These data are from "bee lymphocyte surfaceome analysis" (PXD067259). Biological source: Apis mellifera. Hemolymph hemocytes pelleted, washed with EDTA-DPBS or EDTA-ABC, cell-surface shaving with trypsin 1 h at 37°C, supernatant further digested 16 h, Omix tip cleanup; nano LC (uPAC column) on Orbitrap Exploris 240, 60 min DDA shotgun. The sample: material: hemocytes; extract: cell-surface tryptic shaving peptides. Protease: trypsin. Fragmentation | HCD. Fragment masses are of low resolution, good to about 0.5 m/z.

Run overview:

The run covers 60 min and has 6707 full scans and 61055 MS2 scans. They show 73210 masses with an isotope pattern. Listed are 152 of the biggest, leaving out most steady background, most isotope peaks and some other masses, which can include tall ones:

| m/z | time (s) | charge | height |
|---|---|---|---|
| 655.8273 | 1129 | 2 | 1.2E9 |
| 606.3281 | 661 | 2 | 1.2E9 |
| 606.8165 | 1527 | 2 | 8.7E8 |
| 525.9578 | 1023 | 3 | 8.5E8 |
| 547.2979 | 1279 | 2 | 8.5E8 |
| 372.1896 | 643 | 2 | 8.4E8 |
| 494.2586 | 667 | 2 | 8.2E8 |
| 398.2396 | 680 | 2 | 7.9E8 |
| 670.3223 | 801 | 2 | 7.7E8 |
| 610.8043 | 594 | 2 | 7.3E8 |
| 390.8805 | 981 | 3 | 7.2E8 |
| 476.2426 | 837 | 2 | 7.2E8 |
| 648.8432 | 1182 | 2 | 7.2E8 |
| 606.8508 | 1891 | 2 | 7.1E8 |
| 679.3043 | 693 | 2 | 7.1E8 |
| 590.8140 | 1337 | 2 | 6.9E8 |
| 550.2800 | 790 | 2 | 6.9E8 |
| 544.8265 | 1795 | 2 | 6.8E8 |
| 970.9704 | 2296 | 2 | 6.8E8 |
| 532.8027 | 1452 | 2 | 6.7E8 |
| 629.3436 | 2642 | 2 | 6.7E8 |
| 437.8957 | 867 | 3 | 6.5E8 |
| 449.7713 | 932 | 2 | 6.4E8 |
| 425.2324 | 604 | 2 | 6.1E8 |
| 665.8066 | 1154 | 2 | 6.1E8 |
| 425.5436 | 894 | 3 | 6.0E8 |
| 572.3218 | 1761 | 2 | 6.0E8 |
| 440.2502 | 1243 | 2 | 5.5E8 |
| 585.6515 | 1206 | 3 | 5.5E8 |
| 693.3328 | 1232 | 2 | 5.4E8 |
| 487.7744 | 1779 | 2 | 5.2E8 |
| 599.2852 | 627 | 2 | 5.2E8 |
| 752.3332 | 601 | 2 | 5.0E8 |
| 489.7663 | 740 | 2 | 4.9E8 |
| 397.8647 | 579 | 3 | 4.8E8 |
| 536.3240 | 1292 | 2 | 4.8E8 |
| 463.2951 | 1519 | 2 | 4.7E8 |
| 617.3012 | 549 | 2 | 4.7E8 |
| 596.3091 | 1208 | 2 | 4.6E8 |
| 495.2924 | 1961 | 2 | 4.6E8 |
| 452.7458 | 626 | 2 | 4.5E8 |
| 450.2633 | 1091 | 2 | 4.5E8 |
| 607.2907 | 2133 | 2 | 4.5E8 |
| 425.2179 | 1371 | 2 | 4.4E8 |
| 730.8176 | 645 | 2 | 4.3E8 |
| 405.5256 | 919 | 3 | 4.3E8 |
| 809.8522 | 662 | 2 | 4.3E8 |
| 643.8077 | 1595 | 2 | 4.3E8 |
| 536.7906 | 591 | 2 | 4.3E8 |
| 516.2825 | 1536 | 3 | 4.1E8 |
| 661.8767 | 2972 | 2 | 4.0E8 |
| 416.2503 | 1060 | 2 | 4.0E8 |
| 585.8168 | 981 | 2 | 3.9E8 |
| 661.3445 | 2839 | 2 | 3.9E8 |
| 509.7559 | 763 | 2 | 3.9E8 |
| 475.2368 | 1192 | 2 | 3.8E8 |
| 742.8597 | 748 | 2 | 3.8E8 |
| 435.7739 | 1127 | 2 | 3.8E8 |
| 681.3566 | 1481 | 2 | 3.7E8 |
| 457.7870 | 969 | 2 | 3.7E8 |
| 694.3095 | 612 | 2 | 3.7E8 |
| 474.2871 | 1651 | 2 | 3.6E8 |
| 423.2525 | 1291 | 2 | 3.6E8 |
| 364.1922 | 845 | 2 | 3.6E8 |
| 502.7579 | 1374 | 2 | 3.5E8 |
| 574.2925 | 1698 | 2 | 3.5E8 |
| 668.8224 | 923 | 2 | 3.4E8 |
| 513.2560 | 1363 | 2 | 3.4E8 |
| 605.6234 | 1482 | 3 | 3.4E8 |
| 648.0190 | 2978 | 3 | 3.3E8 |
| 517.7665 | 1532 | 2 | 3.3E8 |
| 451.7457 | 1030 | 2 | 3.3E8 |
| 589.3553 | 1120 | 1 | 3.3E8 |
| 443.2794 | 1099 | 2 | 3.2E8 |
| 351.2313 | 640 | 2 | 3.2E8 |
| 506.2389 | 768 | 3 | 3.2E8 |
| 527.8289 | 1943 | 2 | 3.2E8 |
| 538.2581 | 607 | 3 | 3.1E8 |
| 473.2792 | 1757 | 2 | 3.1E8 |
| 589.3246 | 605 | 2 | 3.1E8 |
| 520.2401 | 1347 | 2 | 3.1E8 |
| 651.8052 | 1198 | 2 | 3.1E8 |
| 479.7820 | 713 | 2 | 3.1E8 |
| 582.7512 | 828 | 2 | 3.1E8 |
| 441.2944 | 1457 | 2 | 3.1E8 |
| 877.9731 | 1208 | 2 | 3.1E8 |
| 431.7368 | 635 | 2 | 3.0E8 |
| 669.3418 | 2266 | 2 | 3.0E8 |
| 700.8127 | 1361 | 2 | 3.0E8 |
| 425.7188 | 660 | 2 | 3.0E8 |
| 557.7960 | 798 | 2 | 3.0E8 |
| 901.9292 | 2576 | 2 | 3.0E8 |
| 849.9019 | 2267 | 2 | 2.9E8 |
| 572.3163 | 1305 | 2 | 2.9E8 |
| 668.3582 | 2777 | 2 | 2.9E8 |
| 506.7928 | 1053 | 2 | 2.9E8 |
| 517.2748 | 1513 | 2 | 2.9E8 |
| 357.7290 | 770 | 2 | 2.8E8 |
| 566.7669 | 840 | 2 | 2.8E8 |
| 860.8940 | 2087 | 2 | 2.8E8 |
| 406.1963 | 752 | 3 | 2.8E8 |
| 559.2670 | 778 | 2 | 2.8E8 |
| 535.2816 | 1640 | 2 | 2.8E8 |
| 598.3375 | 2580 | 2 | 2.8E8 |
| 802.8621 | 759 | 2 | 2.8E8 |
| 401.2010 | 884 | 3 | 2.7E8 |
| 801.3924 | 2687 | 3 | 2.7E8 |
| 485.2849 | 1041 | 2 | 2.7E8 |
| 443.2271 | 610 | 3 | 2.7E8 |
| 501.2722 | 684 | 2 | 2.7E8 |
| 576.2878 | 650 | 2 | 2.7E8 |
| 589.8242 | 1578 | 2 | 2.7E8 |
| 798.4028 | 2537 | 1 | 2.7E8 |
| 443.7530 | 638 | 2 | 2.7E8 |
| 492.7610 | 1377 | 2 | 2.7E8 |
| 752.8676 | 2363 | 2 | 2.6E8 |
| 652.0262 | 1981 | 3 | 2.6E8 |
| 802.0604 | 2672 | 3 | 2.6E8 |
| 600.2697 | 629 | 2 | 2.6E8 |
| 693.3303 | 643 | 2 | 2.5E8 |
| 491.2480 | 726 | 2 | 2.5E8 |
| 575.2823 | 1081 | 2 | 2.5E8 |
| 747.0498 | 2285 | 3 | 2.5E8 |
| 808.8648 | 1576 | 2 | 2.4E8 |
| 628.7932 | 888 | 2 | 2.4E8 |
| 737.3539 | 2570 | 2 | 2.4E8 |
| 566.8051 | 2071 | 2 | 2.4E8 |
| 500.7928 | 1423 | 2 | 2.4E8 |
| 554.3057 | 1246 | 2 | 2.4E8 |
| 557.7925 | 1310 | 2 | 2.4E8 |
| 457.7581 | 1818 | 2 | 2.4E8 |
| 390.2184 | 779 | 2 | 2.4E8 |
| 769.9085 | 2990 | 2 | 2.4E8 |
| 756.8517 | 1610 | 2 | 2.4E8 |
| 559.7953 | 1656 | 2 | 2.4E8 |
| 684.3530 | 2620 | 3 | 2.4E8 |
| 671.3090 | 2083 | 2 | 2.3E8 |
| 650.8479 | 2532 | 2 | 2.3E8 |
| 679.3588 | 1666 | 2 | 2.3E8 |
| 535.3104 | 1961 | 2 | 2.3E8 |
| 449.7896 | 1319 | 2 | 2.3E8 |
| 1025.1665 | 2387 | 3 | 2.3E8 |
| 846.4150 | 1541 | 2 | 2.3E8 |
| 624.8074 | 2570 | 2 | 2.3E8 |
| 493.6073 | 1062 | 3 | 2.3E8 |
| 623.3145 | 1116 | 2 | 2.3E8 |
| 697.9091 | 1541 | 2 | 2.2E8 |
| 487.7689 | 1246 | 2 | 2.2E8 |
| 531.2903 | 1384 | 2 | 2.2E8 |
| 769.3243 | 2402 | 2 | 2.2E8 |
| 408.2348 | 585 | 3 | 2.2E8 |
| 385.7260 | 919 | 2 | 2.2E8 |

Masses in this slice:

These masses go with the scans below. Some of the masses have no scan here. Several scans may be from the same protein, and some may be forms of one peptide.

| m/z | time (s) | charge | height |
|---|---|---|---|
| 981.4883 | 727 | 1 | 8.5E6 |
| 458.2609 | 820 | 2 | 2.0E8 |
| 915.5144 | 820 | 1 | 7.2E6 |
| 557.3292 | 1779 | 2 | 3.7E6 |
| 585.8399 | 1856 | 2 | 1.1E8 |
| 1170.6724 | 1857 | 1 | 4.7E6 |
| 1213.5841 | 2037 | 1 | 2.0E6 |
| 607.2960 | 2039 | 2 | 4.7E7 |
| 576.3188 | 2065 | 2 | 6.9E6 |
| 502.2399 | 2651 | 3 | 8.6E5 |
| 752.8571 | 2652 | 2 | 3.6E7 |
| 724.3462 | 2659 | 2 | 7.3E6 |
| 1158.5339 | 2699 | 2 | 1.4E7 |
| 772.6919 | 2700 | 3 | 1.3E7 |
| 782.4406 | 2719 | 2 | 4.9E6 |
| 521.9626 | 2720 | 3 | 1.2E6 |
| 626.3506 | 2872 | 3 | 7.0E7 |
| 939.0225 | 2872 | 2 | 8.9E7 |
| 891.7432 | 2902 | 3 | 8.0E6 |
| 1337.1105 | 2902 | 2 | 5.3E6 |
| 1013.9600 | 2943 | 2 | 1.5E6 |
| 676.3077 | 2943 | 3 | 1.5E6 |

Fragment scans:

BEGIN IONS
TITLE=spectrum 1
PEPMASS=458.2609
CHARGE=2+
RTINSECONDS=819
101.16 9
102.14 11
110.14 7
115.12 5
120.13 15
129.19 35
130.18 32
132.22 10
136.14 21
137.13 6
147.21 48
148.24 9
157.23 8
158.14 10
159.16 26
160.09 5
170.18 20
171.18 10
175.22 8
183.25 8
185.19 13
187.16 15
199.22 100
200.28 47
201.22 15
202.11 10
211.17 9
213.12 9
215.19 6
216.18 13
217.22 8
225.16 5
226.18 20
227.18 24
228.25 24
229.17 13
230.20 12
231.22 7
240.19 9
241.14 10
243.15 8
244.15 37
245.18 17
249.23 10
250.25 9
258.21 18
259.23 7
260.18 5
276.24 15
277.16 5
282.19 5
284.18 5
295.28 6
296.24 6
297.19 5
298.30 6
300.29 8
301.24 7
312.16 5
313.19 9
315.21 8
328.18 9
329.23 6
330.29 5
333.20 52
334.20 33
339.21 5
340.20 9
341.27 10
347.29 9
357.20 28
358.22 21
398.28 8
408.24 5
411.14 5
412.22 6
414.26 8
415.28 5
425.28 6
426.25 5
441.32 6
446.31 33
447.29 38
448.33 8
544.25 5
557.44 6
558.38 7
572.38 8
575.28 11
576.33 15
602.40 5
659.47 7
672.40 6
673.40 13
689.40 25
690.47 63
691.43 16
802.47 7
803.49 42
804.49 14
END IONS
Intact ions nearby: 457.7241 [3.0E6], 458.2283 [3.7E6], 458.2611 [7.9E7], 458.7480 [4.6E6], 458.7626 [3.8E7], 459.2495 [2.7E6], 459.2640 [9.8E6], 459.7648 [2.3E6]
Best match: ILNELGEK
Reliability: very strong
Interpreted peaks: 147.21 y1 | 276.24 y2 | 333.20 y3 | 446.31 y4 | 575.28 y5 | 689.40 y6 | 802.47 y7 | 227.18 b2 | 341.27 b3 | 129.19 y1-H2O | 258.21 y2-H2O | 315.21 y3-H2O | 558.38 y5-NH3 | 672.40 y6-NH3 | 199.22 a2 | 313.19 a3

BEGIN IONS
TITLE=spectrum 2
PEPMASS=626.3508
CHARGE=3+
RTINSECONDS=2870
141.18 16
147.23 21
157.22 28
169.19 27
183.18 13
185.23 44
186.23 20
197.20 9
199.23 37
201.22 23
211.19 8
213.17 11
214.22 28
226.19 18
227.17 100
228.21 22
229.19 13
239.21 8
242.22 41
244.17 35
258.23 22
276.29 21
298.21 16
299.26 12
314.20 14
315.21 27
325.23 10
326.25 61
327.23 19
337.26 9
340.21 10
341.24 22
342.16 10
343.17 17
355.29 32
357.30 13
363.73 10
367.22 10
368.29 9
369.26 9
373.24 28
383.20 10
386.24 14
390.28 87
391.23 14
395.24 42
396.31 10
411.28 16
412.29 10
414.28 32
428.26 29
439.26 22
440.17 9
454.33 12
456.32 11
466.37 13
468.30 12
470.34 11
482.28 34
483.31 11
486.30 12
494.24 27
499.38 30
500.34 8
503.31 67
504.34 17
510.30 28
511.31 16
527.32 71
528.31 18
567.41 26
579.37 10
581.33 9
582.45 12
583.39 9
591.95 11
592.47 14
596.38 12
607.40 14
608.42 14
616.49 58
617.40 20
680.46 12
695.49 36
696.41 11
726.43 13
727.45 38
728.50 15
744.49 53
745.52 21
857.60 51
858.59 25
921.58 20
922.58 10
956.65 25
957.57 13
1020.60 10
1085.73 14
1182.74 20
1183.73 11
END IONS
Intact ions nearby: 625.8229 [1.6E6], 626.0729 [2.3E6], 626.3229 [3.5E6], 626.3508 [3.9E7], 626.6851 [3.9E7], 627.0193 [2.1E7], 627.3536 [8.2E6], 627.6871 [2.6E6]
Best match: LAENVPAPEVLQIINEK
Reliability: very strong
Interpreted peaks: 147.23 y1 | 276.29 y2 | 390.28 y3 | 503.31 y4 | 616.49 y5 | 744.49 y6 | 857.60 y7 | 956.65 y8 | 1085.73 y9 | 1182.74 y10 | 591.95 y10++ | 185.23 b2 | 314.20 b3 | 428.26 b4 | 527.32 b5 | 695.49 b7 | 921.58 b9 | 1020.60 b10 | 567.41 b11++ | 258.23 y2-H2O | 486.30 y4-NH3 | 727.45 y6-NH3 | 411.28 b4-NH3 | 510.30 b5-NH3 | 607.40 b6-NH3 | 157.22 a2 | 499.38 a5 | 596.38 a6 | 391.23 y3 M+1 | 504.34 y4 M+1 | 528.31 b5 M+1 | 617.40 y5 M+1 | 696.41 b7 M+1 | 728.50 y6-NH3 M+1 | 745.52 y6 M+1 | 858.59 y7 M+1 | 922.58 b9 M+1 | 957.57 y8 M+1 | 1183.73 y10 M+1

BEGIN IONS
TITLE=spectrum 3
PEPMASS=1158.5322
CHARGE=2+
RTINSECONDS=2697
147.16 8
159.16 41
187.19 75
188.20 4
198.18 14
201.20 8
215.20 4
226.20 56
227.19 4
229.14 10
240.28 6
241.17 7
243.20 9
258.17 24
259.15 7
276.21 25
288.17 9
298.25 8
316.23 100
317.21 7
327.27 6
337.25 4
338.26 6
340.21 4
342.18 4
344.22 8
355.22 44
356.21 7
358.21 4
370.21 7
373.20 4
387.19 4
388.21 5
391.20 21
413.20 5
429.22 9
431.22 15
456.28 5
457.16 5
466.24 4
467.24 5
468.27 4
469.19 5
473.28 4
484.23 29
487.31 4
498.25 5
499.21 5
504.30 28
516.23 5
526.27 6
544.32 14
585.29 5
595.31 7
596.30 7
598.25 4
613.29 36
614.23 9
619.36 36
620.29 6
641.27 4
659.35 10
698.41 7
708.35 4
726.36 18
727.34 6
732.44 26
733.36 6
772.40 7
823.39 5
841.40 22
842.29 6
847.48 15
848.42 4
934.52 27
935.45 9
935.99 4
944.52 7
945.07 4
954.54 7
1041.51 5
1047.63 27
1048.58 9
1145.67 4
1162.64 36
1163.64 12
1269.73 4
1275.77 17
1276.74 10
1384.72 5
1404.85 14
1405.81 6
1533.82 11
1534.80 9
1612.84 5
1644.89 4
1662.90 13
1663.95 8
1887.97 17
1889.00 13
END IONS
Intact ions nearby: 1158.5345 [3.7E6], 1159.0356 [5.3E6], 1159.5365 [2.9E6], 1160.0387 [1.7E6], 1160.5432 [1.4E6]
Best match: DAELPQEEEIDLSDIDLDEK
Reliability: very strong
Interpreted peaks: 147.16 y1 | 276.21 y2 | 391.20 y3 | 504.30 y4 | 619.36 y5 | 732.44 y6 | 847.48 y7 | 934.52 y8 | 1047.63 y9 | 1162.64 y10 | 1275.77 y11 | 1404.85 y12 | 1533.82 y13 | 1662.90 y14 | 1887.97 y16 | 944.52 y16++ | 187.19 b2 | 316.23 b3 | 429.22 b4 | 526.27 b5 | 1041.51 b9 | 1269.73 b11 | 258.17 y2-H2O | 373.20 y3-H2O | 487.31 y4-NH3 | 1145.67 y10-NH3 | 1644.89 y14-H2O | 298.25 b3-H2O | 159.16 a2 | 288.17 a3 | 498.25 a5 | 620.29 y5 M+1 | 733.36 y6 M+1 | 848.42 y7 M+1 | 935.45 y8 M+1 | 1048.58 y9 M+1 | 1163.64 y10 M+1 | 1276.74 y11 M+1 | 1405.81 y12 M+1 | 1534.80 y13 M+1 | 1663.95 y14 M+1 | 1889.00 y16 M+1

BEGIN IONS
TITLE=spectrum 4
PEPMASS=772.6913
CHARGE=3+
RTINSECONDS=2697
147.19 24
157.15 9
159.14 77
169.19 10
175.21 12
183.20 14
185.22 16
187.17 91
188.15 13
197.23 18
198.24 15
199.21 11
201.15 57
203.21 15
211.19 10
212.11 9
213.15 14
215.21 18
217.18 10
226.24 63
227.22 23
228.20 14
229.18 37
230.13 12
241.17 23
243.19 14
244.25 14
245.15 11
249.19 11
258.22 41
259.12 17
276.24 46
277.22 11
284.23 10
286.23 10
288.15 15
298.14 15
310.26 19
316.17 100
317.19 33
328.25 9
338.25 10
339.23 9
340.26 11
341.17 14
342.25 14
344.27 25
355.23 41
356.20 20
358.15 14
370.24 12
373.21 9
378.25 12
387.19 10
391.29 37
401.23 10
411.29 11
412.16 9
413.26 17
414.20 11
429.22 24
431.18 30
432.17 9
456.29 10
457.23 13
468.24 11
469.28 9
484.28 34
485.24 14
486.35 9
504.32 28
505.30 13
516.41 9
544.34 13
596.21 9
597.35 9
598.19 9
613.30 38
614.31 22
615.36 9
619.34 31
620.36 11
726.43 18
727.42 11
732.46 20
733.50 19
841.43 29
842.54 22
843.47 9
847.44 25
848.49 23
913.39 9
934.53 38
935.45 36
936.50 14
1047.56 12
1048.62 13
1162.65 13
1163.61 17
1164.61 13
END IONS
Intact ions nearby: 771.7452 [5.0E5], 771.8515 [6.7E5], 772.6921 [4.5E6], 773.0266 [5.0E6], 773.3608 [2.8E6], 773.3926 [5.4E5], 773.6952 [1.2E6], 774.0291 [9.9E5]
Same neutral mass as scan 3, at another charge and at about the same time. Shared peaks include that scan's y3, y4, y5, y6, y7, y8, y9 and y10.
Best match: DAELPQEEEIDLSDIDLDEK
Reliability: very strong
Interpreted peaks: 147.19 y1 | 276.24 y2 | 391.29 y3 | 504.32 y4 | 619.34 y5 | 732.46 y6 | 847.44 y7 | 934.53 y8 | 1047.56 y9 | 1162.65 y10 | 187.17 b2 | 316.17 b3 | 429.22 b4 | 258.22 y2-H2O | 373.21 y3-H2O | 298.14 b3-H2O | 411.29 b4-H2O | 159.14 a2 | 288.15 a3 | 401.23 a4 | 620.36 y5 M+1

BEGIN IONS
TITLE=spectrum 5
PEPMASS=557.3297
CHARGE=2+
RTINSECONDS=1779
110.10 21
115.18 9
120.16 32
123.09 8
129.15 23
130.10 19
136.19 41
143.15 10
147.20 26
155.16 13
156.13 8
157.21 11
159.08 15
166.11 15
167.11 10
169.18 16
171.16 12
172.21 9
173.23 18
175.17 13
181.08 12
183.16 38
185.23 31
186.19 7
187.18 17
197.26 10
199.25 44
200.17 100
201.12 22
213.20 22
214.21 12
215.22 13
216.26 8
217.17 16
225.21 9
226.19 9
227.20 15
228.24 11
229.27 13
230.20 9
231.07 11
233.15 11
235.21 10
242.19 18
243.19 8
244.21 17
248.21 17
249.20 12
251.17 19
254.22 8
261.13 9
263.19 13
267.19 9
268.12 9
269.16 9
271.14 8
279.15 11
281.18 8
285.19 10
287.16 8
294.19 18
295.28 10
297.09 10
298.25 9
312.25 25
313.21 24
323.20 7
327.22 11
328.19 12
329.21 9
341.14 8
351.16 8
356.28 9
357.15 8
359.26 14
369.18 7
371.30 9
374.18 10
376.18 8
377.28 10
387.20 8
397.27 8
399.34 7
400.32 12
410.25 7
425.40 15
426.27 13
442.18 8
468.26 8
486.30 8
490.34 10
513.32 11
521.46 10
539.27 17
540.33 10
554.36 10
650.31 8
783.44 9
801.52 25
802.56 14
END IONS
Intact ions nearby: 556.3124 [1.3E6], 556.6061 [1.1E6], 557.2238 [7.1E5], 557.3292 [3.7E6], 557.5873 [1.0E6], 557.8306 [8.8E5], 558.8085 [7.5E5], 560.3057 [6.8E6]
Best match: AQLPTILETK
Reliability: very strong
Interpreted peaks: 147.20 y1 | 248.21 y2 | 377.28 y3 | 490.34 y4 | 801.52 y7 | 200.17 b2 | 313.21 b3 | 410.25 b4 | 129.15 y1-H2O | 359.26 y3-H2O | 183.16 b2-NH3 | 285.19 a3 | 802.56 y7 M+1

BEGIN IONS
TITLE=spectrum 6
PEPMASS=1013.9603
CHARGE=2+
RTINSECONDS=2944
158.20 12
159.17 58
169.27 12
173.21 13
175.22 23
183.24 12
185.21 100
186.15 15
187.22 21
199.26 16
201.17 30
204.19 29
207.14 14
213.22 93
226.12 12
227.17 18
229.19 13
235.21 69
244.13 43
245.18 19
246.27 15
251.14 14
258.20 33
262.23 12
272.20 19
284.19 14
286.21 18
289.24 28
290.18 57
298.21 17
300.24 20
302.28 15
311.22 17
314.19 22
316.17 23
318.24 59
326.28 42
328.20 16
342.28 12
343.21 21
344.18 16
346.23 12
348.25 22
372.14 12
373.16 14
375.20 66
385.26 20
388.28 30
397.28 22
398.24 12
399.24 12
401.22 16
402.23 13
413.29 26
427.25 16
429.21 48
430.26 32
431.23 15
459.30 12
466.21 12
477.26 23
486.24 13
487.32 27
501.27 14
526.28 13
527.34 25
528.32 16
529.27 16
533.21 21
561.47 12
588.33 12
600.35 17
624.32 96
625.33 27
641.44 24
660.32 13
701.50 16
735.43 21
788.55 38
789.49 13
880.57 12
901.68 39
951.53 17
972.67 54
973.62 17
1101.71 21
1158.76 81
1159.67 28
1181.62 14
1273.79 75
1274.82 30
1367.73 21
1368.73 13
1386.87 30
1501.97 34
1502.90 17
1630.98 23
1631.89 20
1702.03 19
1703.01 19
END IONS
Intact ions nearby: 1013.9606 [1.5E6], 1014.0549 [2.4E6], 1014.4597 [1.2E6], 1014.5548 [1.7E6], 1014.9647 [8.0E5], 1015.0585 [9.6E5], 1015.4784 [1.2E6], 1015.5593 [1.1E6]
Best match: MWGWVWTEAGAQPHIEE
Reliability: very strong
Interpreted peaks: 527.34 y4 | 624.32 y5 | 880.57 y8 | 951.53 y9 | 1181.62 y11 | 1367.73 y12 | 318.24 b2 | 375.20 b3 | 561.47 b4 | 660.32 b5 | 372.14 y3-H2O | 735.43 y6-NH3 | 300.24 b2-H2O | 290.18 a2 | 533.21 a4 | 159.17 Imm-W | 625.33 y5 M+1 | 1368.73 y12 M+1

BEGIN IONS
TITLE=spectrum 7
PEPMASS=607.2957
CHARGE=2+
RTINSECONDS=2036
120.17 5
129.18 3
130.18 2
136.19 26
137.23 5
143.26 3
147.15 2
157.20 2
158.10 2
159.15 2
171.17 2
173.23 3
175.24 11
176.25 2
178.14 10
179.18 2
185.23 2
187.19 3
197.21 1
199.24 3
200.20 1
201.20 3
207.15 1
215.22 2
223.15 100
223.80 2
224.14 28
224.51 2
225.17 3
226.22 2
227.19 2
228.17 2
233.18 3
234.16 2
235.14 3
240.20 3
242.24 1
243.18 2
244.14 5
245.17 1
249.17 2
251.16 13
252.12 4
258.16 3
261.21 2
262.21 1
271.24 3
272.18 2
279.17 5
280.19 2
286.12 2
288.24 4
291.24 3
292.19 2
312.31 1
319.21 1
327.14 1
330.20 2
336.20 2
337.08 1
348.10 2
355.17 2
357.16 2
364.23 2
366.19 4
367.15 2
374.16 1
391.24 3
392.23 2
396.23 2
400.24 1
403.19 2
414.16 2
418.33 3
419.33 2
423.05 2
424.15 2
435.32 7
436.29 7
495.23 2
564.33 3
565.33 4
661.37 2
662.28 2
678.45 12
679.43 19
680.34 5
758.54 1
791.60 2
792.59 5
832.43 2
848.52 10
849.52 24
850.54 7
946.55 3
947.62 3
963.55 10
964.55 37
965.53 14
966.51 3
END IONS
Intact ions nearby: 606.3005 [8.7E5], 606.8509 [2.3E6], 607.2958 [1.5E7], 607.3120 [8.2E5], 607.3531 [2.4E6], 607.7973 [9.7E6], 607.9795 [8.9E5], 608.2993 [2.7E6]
Best match: SYDGINEFLR
Reliability: very strong
Interpreted peaks: 175.24 y1 | 288.24 y2 | 435.32 y3 | 564.33 y4 | 678.45 y5 | 791.60 y6 | 848.52 y7 | 963.55 y8 | 251.16 b2 | 366.19 b3 | 271.24 y2-NH3 | 418.33 y3-NH3 | 661.37 y5-NH3 | 946.55 y8-NH3 | 233.18 b2-H2O | 223.15 a2 | 120.17 Imm-F | 136.19 Imm-Y

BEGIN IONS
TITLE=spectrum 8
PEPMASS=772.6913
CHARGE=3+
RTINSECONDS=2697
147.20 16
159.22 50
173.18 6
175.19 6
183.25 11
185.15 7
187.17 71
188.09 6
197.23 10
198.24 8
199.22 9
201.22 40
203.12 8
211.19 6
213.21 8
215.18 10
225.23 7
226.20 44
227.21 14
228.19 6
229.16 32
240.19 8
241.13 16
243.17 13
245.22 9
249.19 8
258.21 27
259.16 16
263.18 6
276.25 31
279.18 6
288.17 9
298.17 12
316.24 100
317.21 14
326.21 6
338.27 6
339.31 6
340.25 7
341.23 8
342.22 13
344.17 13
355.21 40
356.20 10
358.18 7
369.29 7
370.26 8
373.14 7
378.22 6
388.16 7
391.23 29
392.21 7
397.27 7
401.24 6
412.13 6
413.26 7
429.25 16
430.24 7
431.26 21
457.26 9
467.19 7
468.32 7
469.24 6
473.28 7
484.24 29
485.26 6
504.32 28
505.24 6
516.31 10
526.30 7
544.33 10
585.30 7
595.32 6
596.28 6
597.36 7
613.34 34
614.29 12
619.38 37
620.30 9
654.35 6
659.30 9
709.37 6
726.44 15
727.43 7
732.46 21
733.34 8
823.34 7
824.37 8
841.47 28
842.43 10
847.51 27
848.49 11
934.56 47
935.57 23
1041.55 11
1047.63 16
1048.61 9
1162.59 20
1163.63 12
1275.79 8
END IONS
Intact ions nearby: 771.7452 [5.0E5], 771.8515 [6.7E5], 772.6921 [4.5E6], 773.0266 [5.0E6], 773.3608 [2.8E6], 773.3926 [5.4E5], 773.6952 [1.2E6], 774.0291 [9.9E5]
Same precursor as scan 4 and at about the same time. Shared peaks include that scan's y3, y4, y5, y6, y7, y8, y9 and y10.
Best match: DAELPQEEEIDLSDIDLDEK
Reliability: very strong
Interpreted peaks: 147.20 y1 | 276.25 y2 | 391.23 y3 | 504.32 y4 | 619.38 y5 | 732.46 y6 | 847.51 y7 | 934.56 y8 | 1047.63 y9 | 1162.59 y10 | 1275.79 y11 | 187.17 b2 | 316.24 b3 | 429.25 b4 | 526.30 b5 | 654.35 b6 | 1041.55 b9 | 258.21 y2-H2O | 298.17 b3-H2O | 726.44 b13-H2O++ | 159.22 a2 | 288.17 a3 | 401.24 a4 | 392.21 y3 M+1 | 505.24 y4 M+1 | 620.30 y5 M+1 | 733.34 y6 M+1 | 848.49 y7 M+1 | 935.57 y8 M+1 | 1048.61 y9 M+1 | 1163.63 y10 M+1

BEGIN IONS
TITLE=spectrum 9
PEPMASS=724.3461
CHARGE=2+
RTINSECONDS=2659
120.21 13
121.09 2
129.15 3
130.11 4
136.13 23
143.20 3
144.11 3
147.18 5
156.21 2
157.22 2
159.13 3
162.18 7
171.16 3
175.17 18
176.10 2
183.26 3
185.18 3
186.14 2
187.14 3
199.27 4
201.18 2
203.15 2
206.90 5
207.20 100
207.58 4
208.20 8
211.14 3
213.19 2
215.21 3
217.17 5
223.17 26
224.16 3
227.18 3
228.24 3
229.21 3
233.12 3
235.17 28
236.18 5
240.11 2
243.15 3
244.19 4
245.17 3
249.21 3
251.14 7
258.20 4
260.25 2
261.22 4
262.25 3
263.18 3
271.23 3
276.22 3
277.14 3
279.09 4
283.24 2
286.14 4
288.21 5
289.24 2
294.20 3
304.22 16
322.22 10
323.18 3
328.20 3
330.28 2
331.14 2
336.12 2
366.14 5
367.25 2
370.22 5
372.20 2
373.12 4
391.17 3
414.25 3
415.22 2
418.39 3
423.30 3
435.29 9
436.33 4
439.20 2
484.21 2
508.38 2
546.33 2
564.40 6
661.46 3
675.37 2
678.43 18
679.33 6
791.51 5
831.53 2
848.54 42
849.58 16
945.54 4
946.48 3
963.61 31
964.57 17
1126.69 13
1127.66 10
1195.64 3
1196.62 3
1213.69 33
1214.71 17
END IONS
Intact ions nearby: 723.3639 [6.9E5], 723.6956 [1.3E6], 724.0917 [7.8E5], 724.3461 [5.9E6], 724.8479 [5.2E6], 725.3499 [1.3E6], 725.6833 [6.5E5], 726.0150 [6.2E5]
Against scan 7, this peptide measures about 234.10 Da heavier. Shared peaks include scan 7's y1, y2, y3, y4, y5, y6, y7 and y8.
Best match: SFSYDGINEFLR
Reliability: very strong
Interpreted peaks: 175.17 y1 | 288.21 y2 | 435.29 y3 | 564.40 y4 | 678.43 y5 | 791.51 y6 | 848.54 y7 | 963.61 y8 | 1126.69 y9 | 1213.69 y10 | 235.17 b2 | 322.22 b3 | 157.22 y1-H2O | 271.23 y2-NH3 | 546.33 y4-H2O | 831.53 y7-NH3 | 945.54 y8-H2O | 1195.64 y10-H2O | 1196.62 y10-NH3 | 217.17 b2-H2O | 304.22 b3-H2O | 207.20 a2 | 294.20 a3 | 120.21 Imm-F | 136.13 Imm-Y | 436.33 y3 M+1 | 679.33 y5 M+1 | 849.58 y7 M+1 | 964.57 y8 M+1 | 1127.66 y9 M+1 | 1214.71 y10 M+1

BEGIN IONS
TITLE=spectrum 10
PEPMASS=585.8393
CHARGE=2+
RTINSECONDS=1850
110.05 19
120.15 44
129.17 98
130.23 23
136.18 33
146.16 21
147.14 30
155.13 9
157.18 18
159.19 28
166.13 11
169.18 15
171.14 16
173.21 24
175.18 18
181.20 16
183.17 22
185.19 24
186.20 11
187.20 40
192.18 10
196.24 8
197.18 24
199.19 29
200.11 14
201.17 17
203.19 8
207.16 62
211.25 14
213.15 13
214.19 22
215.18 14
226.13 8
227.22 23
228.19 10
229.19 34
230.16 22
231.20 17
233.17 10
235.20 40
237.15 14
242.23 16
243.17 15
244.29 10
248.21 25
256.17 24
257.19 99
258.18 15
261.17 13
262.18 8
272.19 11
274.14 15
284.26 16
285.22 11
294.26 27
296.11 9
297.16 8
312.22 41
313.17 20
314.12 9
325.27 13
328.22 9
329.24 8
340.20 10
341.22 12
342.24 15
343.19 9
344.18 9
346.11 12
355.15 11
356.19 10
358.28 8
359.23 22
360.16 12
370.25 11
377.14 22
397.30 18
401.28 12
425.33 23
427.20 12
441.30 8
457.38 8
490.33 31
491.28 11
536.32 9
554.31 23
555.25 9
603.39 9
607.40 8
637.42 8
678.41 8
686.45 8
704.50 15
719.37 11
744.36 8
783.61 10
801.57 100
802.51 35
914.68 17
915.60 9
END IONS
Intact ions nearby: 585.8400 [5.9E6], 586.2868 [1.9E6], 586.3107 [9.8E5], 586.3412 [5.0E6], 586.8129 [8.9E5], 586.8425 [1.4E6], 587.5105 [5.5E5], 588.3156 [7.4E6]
Relative to scan 5, this peptide measures about 57.02 Da heavier. Shared peaks include that scan's y1, y2, y4 and y7. Shifted by that mass: that scan's b2 to 257.19 (b3 here), b3 to 370.25 (b4 here).
Best match: GAQLPTILETK
Reliability: very strong
Interpreted peaks: 147.14 y1 | 248.21 y2 | 490.33 y4 | 603.39 y5 | 704.50 y6 | 801.57 y7 | 914.68 y8 | 257.19 b3 | 370.25 b4 | 359.23 y3-H2O | 686.45 y6-H2O | 229.19 a3 | 342.24 a4 | 129.17 b2 or y1-H2O | 491.28 y4 M+1 | 802.51 y7 M+1 | 915.60 y8 M+1

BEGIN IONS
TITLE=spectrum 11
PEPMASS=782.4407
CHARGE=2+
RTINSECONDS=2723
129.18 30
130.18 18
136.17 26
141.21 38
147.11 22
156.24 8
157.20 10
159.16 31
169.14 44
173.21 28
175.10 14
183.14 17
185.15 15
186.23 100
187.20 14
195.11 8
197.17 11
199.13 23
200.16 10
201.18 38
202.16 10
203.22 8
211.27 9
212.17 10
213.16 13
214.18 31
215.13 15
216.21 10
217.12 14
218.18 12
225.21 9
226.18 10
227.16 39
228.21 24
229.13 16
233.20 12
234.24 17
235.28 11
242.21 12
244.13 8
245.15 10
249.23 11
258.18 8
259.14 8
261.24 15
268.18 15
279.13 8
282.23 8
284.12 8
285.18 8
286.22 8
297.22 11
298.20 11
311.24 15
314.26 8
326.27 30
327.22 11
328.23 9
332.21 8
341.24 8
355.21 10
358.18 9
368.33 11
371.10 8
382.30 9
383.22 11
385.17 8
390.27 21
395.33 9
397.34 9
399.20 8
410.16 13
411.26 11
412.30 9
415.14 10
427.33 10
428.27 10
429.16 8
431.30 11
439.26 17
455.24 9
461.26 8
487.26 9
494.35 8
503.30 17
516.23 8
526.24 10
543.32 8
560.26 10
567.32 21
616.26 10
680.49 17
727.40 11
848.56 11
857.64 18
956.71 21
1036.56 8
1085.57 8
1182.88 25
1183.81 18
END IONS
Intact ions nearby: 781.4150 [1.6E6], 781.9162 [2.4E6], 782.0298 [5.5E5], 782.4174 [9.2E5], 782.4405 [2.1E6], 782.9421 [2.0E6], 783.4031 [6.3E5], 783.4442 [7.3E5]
Relative to scan 2, the neutral mass is about 313.16 Da lighter. The peaks in common include that scan's y1, y3, y4, y5, y7, y8, y9 and y10. Shifted by that mass: scan 2's b5 to 214.18 (b2 here), b7 to 382.30 (b4 here).
Best match: NVPAPEVLQIINEK
Reliability: very strong
Interpreted peaks: 147.11 y1 | 390.27 y3 | 503.30 y4 | 616.26 y5 | 857.64 y7 | 956.71 y8 | 1085.57 y9 | 1182.88 y10 | 214.18 b2 | 311.24 b3 | 382.30 b4 | 129.18 y1-H2O | 258.18 y2-H2O | 197.17 b2-NH3 | 461.26 b5-H2O | 186.23 a2 | 1183.81 y10 M+1

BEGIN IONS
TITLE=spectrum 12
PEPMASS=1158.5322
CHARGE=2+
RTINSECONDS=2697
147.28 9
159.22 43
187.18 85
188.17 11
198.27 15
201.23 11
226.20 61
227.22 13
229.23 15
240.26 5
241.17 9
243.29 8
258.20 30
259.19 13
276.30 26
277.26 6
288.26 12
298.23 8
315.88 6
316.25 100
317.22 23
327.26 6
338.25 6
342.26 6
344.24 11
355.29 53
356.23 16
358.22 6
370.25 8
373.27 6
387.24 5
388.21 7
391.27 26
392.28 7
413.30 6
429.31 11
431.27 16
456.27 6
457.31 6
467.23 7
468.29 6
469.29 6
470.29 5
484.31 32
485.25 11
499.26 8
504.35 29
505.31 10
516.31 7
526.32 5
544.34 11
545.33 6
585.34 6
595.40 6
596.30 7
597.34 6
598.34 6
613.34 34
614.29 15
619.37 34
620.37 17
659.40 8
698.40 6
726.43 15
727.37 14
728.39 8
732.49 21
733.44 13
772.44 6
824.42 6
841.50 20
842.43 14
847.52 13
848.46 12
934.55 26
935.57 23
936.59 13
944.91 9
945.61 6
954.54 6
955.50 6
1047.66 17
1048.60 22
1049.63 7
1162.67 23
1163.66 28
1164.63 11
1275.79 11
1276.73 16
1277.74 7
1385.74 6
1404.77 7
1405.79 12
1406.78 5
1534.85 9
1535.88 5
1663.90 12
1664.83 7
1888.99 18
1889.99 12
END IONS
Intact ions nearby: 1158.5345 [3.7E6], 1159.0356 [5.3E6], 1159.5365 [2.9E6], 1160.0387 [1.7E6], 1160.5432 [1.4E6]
Same precursor as scan 3 and at about the same time. Recurring here: that scan's y5, y6, y7, y8, y9, y10, y11 and y12.
Best match: DAELPQEEEIDLSDIDLDEK
Reliability: very strong
Interpreted peaks: 147.28 y1 | 276.30 y2 | 391.27 y3 | 504.35 y4 | 619.37 y5 | 732.49 y6 | 847.52 y7 | 934.55 y8 | 1047.66 y9 | 1162.67 y10 | 1275.79 y11 | 1404.77 y12 | 187.18 b2 | 316.25 b3 | 429.31 b4 | 526.32 b5 | 258.20 y2-H2O | 373.27 y3-H2O | 298.23 b3-H2O | 159.22 a2 | 288.26 a3 | 392.28 y3 M+1 | 505.31 y4 M+1 | 620.37 y5 M+1

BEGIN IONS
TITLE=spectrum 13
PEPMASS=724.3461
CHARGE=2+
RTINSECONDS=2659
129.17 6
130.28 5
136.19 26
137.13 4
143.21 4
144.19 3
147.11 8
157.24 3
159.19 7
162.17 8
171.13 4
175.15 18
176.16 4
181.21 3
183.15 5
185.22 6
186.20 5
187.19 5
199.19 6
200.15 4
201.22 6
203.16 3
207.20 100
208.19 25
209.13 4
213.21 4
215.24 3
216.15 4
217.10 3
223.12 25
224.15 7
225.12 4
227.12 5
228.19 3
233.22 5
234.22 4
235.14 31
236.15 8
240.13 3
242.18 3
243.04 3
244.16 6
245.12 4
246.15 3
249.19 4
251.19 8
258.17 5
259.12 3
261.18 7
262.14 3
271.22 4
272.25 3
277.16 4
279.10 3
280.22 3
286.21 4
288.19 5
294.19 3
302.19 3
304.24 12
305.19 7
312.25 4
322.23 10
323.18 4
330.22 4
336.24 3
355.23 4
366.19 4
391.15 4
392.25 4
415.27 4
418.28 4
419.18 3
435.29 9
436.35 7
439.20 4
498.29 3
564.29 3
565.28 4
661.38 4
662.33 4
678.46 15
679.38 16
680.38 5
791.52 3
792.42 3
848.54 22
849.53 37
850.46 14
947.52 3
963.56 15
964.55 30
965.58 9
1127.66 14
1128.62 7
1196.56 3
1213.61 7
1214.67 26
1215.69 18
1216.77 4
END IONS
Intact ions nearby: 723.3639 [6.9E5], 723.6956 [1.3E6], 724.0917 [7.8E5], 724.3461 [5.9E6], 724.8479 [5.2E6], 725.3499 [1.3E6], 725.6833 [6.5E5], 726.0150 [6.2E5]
The same precursor as scan 9 and at about the same time. The peaks in common include scan 9's y2, y3, y4, y5, y6, y7, y8 and y10.
Best match: SFSYDGINEFLR
Reliability: very strong
Interpreted peaks: 175.15 y1 | 288.19 y2 | 435.29 y3 | 564.29 y4 | 678.46 y5 | 791.52 y6 | 848.54 y7 | 963.56 y8 | 1213.61 y10 | 235.14 b2 | 322.23 b3 | 271.22 y2-NH3 | 418.28 y3-NH3 | 661.38 y5-NH3 | 304.24 b3-H2O | 207.20 a2 | 294.19 a3 | 136.19 Imm-Y

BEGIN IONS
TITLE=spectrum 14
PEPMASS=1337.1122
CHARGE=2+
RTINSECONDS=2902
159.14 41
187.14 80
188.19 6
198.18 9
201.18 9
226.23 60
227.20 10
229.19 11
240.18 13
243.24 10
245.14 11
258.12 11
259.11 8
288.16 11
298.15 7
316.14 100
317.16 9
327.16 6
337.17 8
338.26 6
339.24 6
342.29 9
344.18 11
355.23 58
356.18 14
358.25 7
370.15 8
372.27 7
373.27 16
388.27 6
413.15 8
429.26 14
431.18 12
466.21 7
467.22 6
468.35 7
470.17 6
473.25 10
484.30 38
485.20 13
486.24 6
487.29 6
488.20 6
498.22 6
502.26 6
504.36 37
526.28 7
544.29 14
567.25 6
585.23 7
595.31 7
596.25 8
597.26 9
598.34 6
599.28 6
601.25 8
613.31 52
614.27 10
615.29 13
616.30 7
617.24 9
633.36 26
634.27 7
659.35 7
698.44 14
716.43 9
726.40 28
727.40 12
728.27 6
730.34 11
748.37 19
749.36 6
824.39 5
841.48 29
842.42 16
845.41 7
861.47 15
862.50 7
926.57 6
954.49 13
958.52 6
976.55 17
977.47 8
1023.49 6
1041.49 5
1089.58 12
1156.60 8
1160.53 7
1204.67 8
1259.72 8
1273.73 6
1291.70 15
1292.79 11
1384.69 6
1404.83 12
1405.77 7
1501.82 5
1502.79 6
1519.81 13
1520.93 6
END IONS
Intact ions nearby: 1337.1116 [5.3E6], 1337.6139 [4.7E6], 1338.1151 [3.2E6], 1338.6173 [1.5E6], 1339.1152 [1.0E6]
Compared with scan 4, the neutral mass is about 357.16 Da heavier. Shared peaks include scan 4's b2, b3 and b4. Moved by the same mass: that scan's y1 to 504.36 (y4 here), y2 to 633.36 (y5 here), y3 to 748.37 (y6 here), y4 to 861.47 (y7 here), y5 to 976.55 (y8 here).
Best match: DAELPQEEEIDLSDIDLDEKDEL
Reliability: very strong
Interpreted peaks: 504.36 y4 | 633.36 y5 | 748.37 y6 | 861.47 y7 | 976.55 y8 | 1089.58 y9 | 1204.67 y10 | 1291.70 y11 | 1404.83 y12 | 1519.81 y13 | 187.14 b2 | 316.14 b3 | 429.26 b4 | 526.28 b5 | 1041.49 b9 | 243.24 y2-H2O | 358.25 y3-H2O | 487.29 y4-NH3 | 615.29 y5-H2O | 730.34 y6-H2O | 958.52 y8-H2O | 1273.73 y11-H2O | 1501.82 y13-H2O | 1502.79 y13-NH3 | 298.15 b3-H2O | 1023.49 b9-H2O | 159.14 a2 | 288.16 a3 | 498.22 a5 | 634.27 y5 M+1 | 749.36 y6 M+1 | 862.50 y7 M+1 | 977.47 y8 M+1 | 1292.79 y11 M+1 | 1405.77 y12 M+1 | 1520.93 y13 M+1

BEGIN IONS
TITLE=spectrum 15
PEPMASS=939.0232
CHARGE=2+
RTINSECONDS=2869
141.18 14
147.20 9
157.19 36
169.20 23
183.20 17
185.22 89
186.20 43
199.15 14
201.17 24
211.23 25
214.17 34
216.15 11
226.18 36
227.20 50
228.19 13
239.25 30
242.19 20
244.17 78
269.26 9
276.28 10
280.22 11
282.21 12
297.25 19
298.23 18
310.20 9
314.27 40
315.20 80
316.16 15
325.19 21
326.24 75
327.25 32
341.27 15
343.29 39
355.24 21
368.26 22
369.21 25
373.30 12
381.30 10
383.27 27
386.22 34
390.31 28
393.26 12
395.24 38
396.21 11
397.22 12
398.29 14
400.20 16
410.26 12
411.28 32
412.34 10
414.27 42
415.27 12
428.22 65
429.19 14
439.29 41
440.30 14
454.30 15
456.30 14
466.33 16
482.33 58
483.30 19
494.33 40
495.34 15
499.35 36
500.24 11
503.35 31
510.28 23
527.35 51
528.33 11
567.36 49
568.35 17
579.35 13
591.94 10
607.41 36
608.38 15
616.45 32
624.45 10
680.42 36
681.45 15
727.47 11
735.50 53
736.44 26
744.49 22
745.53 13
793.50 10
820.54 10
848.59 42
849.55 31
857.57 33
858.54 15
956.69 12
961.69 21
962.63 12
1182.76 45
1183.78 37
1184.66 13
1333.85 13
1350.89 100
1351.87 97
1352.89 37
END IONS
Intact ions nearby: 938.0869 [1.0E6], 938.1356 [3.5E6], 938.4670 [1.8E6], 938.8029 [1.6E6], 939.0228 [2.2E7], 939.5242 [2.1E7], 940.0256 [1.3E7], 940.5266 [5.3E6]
The same neutral mass as scan 2, at another charge and at about the same time. Shared peaks include scan 2's y3, y4, y5, y6, y7, y8, y10 and y10++.
Best match: LAENVPAPEVLQIINEK
Reliability: very strong
Interpreted peaks: 147.20 y1 | 276.28 y2 | 390.31 y3 | 503.35 y4 | 616.45 y5 | 744.49 y6 | 857.57 y7 | 956.69 y8 | 1182.76 y10 | 591.94 y10++ | 1350.89 y12 | 185.22 b2 | 314.27 b3 | 428.22 b4 | 527.35 b5 | 624.45 b6 | 727.47 y6-NH3 | 1333.85 y12-NH3 | 410.26 b4-H2O | 411.28 b4-NH3 | 510.28 b5-NH3 | 607.41 b6-NH3 | 157.19 a2 | 400.20 a4 | 499.35 a5 | 412.34 b4-NH3 M+1 | 429.19 b4 M+1 | 528.33 b5 M+1 | 608.38 b6-NH3 M+1 | 745.53 y6 M+1 | 858.54 y7 M+1 | 1183.78 y10 M+1 | 1351.87 y12 M+1

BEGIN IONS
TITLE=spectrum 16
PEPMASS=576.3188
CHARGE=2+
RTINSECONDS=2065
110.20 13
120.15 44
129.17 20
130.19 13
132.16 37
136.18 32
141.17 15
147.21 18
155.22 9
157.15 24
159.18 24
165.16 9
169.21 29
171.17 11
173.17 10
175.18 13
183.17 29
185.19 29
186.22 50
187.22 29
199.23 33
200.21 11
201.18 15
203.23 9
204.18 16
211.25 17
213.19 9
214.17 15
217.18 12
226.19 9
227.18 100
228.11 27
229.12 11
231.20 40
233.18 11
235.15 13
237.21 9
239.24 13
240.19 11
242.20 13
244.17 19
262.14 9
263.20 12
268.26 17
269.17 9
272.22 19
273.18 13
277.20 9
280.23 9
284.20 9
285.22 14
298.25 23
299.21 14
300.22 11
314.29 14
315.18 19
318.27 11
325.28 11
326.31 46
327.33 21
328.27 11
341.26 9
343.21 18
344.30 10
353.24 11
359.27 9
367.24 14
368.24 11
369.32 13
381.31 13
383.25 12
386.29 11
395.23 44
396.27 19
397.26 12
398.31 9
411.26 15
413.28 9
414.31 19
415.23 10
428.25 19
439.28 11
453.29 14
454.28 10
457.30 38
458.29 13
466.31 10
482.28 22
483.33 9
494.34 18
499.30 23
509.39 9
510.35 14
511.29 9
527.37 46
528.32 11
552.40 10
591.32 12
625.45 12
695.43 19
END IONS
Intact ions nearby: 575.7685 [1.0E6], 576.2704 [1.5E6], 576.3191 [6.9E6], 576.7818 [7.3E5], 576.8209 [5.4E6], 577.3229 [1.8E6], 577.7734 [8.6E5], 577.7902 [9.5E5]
Compared with scan 2, the neutral mass is about 725.41 Da lighter. Shared peaks include that scan's b2, b3, b4, b5 and b7. Moved by the same mass: scan 2's y7 to 132.16 (y1 here), y8 to 231.20 (y2 here), y10 to 457.30 (y4 here).
Best match: LAENVPAPEVL
Reliability: strong
Interpreted peaks: 132.16 y1 | 231.20 y2 | 457.30 y4 | 528.32 y5 | 625.45 y6 | 185.19 b2 | 314.29 b3 | 428.25 b4 | 527.37 b5 | 695.43 b7 | 213.19 y2-H2O | 411.26 b4-NH3 | 157.15 a2 | 458.29 y4 M+1

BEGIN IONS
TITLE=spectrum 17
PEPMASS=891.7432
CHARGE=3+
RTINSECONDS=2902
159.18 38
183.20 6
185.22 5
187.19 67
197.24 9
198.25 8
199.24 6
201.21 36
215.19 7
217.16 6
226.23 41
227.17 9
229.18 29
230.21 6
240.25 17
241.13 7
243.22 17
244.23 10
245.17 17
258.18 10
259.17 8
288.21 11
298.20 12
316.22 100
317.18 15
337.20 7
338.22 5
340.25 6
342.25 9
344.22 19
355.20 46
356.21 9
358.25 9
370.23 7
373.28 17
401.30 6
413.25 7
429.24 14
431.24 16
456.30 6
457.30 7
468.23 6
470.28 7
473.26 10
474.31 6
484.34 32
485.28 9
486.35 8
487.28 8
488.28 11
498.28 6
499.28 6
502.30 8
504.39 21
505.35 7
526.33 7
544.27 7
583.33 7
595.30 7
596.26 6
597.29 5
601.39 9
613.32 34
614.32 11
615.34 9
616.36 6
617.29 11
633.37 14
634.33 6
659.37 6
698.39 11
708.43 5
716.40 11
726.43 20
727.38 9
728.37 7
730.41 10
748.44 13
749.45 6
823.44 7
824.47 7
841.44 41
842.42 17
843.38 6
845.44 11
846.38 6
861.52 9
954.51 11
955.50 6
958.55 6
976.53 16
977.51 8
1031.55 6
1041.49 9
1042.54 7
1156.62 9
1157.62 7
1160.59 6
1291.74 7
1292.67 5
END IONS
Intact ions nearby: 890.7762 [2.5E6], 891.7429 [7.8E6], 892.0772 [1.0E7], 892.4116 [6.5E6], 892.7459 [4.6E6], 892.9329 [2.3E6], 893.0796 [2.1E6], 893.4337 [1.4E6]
Same neutral mass as scan 14, at another charge and at about the same time. Recurring here: that scan's b5, b9, y4, y5, y6, y7, y8 and y11.
Best match: DAELPQEEEIDLSDIDLDEKDEL
Reliability: very strong
Interpreted peaks: 504.39 y4 | 633.37 y5 | 748.44 y6 | 861.52 y7 | 976.53 y8 | 1291.74 y11 | 187.19 b2 | 316.22 b3 | 429.24 b4 | 526.33 b5 | 1041.49 b9 | 243.22 y2-H2O | 358.25 y3-H2O | 730.41 y6-H2O | 958.55 y8-H2O | 298.20 b3-H2O | 726.43 b13-H2O++ | 954.51 b17-H2O++ | 159.18 a2 | 288.21 a3 | 401.30 a4 | 505.35 y4 M+1 | 634.33 y5 M+1 | 749.45 y6 M+1 | 977.51 y8 M+1 | 1042.54 b9 M+1 | 1292.67 y11 M+1

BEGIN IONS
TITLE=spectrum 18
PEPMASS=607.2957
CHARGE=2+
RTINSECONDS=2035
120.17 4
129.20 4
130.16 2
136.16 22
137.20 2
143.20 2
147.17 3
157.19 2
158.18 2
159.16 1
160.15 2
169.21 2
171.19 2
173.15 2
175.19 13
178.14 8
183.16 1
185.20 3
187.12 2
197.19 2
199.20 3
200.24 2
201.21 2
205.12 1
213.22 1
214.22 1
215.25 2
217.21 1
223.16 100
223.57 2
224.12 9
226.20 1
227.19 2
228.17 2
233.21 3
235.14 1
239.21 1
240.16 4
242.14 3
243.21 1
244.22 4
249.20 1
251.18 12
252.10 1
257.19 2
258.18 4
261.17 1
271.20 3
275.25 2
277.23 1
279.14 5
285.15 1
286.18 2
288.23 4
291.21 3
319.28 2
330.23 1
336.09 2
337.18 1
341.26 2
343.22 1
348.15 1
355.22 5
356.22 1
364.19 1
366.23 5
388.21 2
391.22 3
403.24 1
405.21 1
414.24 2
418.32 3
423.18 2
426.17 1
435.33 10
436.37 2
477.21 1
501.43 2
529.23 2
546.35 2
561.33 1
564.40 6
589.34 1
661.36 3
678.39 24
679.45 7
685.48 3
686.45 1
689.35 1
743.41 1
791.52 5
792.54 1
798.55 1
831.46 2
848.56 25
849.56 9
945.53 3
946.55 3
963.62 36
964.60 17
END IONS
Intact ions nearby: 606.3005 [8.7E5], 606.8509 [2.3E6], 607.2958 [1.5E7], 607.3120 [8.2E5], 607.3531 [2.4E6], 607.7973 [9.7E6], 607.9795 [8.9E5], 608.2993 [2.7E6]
The same precursor as scan 7 and at about the same time. Shared peaks include that scan's y1, y2, y3, y4, y5, y6, y7 and y8.
Best match: SYDGINEFLR
Reliability: very strong
Interpreted peaks: 175.19 y1 | 288.23 y2 | 435.33 y3 | 564.40 y4 | 678.39 y5 | 791.52 y6 | 848.56 y7 | 963.62 y8 | 251.18 b2 | 366.23 b3 | 423.18 b4 | 271.20 y2-NH3 | 418.32 y3-NH3 | 661.36 y5-NH3 | 945.53 y8-H2O | 233.21 b2-H2O | 223.16 a2 | 120.17 Imm-F | 136.16 Imm-Y | 436.37 y3 M+1 | 679.45 y5 M+1 | 792.54 y6 M+1 | 849.56 y7 M+1 | 964.60 y8 M+1

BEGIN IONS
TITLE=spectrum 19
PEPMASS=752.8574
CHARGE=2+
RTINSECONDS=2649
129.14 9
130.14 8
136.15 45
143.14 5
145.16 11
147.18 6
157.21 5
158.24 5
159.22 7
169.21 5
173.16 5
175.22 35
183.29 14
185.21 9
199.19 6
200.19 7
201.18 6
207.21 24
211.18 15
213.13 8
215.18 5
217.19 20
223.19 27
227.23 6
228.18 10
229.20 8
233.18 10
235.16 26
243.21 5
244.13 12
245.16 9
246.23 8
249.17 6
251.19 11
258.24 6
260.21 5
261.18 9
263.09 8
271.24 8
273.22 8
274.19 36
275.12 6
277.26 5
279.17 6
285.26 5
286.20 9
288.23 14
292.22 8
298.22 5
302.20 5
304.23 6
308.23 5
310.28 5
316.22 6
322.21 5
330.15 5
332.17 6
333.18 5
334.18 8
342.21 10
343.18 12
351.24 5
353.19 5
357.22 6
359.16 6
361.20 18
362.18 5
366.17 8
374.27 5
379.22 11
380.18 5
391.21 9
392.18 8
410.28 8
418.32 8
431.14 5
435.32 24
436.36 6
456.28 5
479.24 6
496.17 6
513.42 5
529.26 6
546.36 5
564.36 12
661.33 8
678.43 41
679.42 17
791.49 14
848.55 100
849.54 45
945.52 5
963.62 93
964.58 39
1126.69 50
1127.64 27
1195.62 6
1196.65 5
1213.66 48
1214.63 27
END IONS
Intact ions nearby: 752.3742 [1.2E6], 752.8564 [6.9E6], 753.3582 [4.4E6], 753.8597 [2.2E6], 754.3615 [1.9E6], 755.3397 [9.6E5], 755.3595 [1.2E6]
Compared with scan 9, this peptide measures about 57.02 Da heavier. The peaks in common include that scan's y3, y4, y5, y6, y7, y8, y9 and y10. Shifted by that mass: that scan's b2 to 292.22 (b3 here), b3 to 379.22 (b4 here).
Best match: GSFSYDGINEFLR
Reliability: very strong
Interpreted peaks: 175.22 y1 | 288.23 y2 | 435.32 y3 | 564.36 y4 | 678.43 y5 | 791.49 y6 | 848.55 y7 | 963.62 y8 | 1126.69 y9 | 1213.66 y10 | 145.16 b2 | 292.22 b3 | 379.22 b4 | 157.21 y1-H2O | 271.24 y2-NH3 | 418.32 y3-NH3 | 546.36 y4-H2O | 661.33 y5-NH3 | 945.52 y8-H2O | 1195.62 y10-H2O | 274.19 b3-H2O | 361.20 b4-H2O | 351.24 a4 | 136.15 Imm-Y | 436.36 y3 M+1 | 679.42 y5 M+1 | 849.54 y7 M+1 | 964.58 y8 M+1 | 1127.64 y9 M+1 | 1214.63 y10 M+1

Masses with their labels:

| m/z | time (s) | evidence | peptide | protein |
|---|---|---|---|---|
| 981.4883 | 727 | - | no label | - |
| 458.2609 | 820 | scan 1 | ILNELGEK | protein disulfide-isomerase (A0A7M7R900) |
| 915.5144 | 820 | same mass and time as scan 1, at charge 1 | ILNELGEK | protein disulfide-isomerase (A0A7M7R900) |
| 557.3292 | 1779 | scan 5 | AQLPTILETK | protein disulfide-isomerase (A0A7M7R900) |
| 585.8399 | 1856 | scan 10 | GAQLPTILETK | protein disulfide-isomerase (A0A7M7R900) |
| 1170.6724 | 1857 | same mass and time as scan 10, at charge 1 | GAQLPTILETK | protein disulfide-isomerase (A0A7M7R900) |
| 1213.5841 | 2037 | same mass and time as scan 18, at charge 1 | SYDGINEFLR | protein disulfide-isomerase (A0A7M7R900) |
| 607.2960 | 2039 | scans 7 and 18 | SYDGINEFLR | protein disulfide-isomerase (A0A7M7R900) |
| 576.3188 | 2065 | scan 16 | LAENVPAPEVL | protein disulfide-isomerase (A0A7M7R900) |
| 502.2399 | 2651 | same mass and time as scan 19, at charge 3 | GSFSYDGINEFLR | protein disulfide-isomerase (A0A7M7R900) |
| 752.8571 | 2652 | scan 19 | GSFSYDGINEFLR | protein disulfide-isomerase (A0A7M7R900) |
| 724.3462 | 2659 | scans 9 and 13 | SFSYDGINEFLR | protein disulfide-isomerase (A0A7M7R900) |
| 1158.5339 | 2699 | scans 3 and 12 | DAELPQEEEIDLSDIDLDEK | protein disulfide-isomerase (A0A7M7R900) |
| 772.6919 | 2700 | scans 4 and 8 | DAELPQEEEIDLSDIDLDEK | protein disulfide-isomerase (A0A7M7R900) |
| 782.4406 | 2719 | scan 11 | NVPAPEVLQIINEK | protein disulfide-isomerase (A0A7M7R900) |
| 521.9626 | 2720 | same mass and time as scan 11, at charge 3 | NVPAPEVLQIINEK | protein disulfide-isomerase (A0A7M7R900) |
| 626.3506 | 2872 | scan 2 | LAENVPAPEVLQIINEK | protein disulfide-isomerase (A0A7M7R900) |
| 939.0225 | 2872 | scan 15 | LAENVPAPEVLQIINEK | protein disulfide-isomerase (A0A7M7R900) |
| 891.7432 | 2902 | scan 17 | DAELPQEEEIDLSDIDLDEKDEL | protein disulfide-isomerase (A0A7M7R900) |
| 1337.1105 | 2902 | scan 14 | DAELPQEEEIDLSDIDLDEKDEL | protein disulfide-isomerase (A0A7M7R900) |
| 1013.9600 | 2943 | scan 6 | MWGWVWTEAGAQPHIEE | protein disulfide-isomerase (A0A7M7R900) |
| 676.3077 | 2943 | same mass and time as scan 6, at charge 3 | MWGWVWTEAGAQPHIEE | protein disulfide-isomerase (A0A7M7R900) |

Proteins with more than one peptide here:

- Scans 1, 2, 3, 4, 5, 6, 7, 8, 9, 10, 11, 12, 13, 14, 15, 16, 17, 18 and 19: 12 peptides of protein disulfide-isomerase (412526, A0A7M7R900). These scans cover residues 258-274, 308-315, 320-336, 363-375, 389-399 and 405-427 of its 427 residues.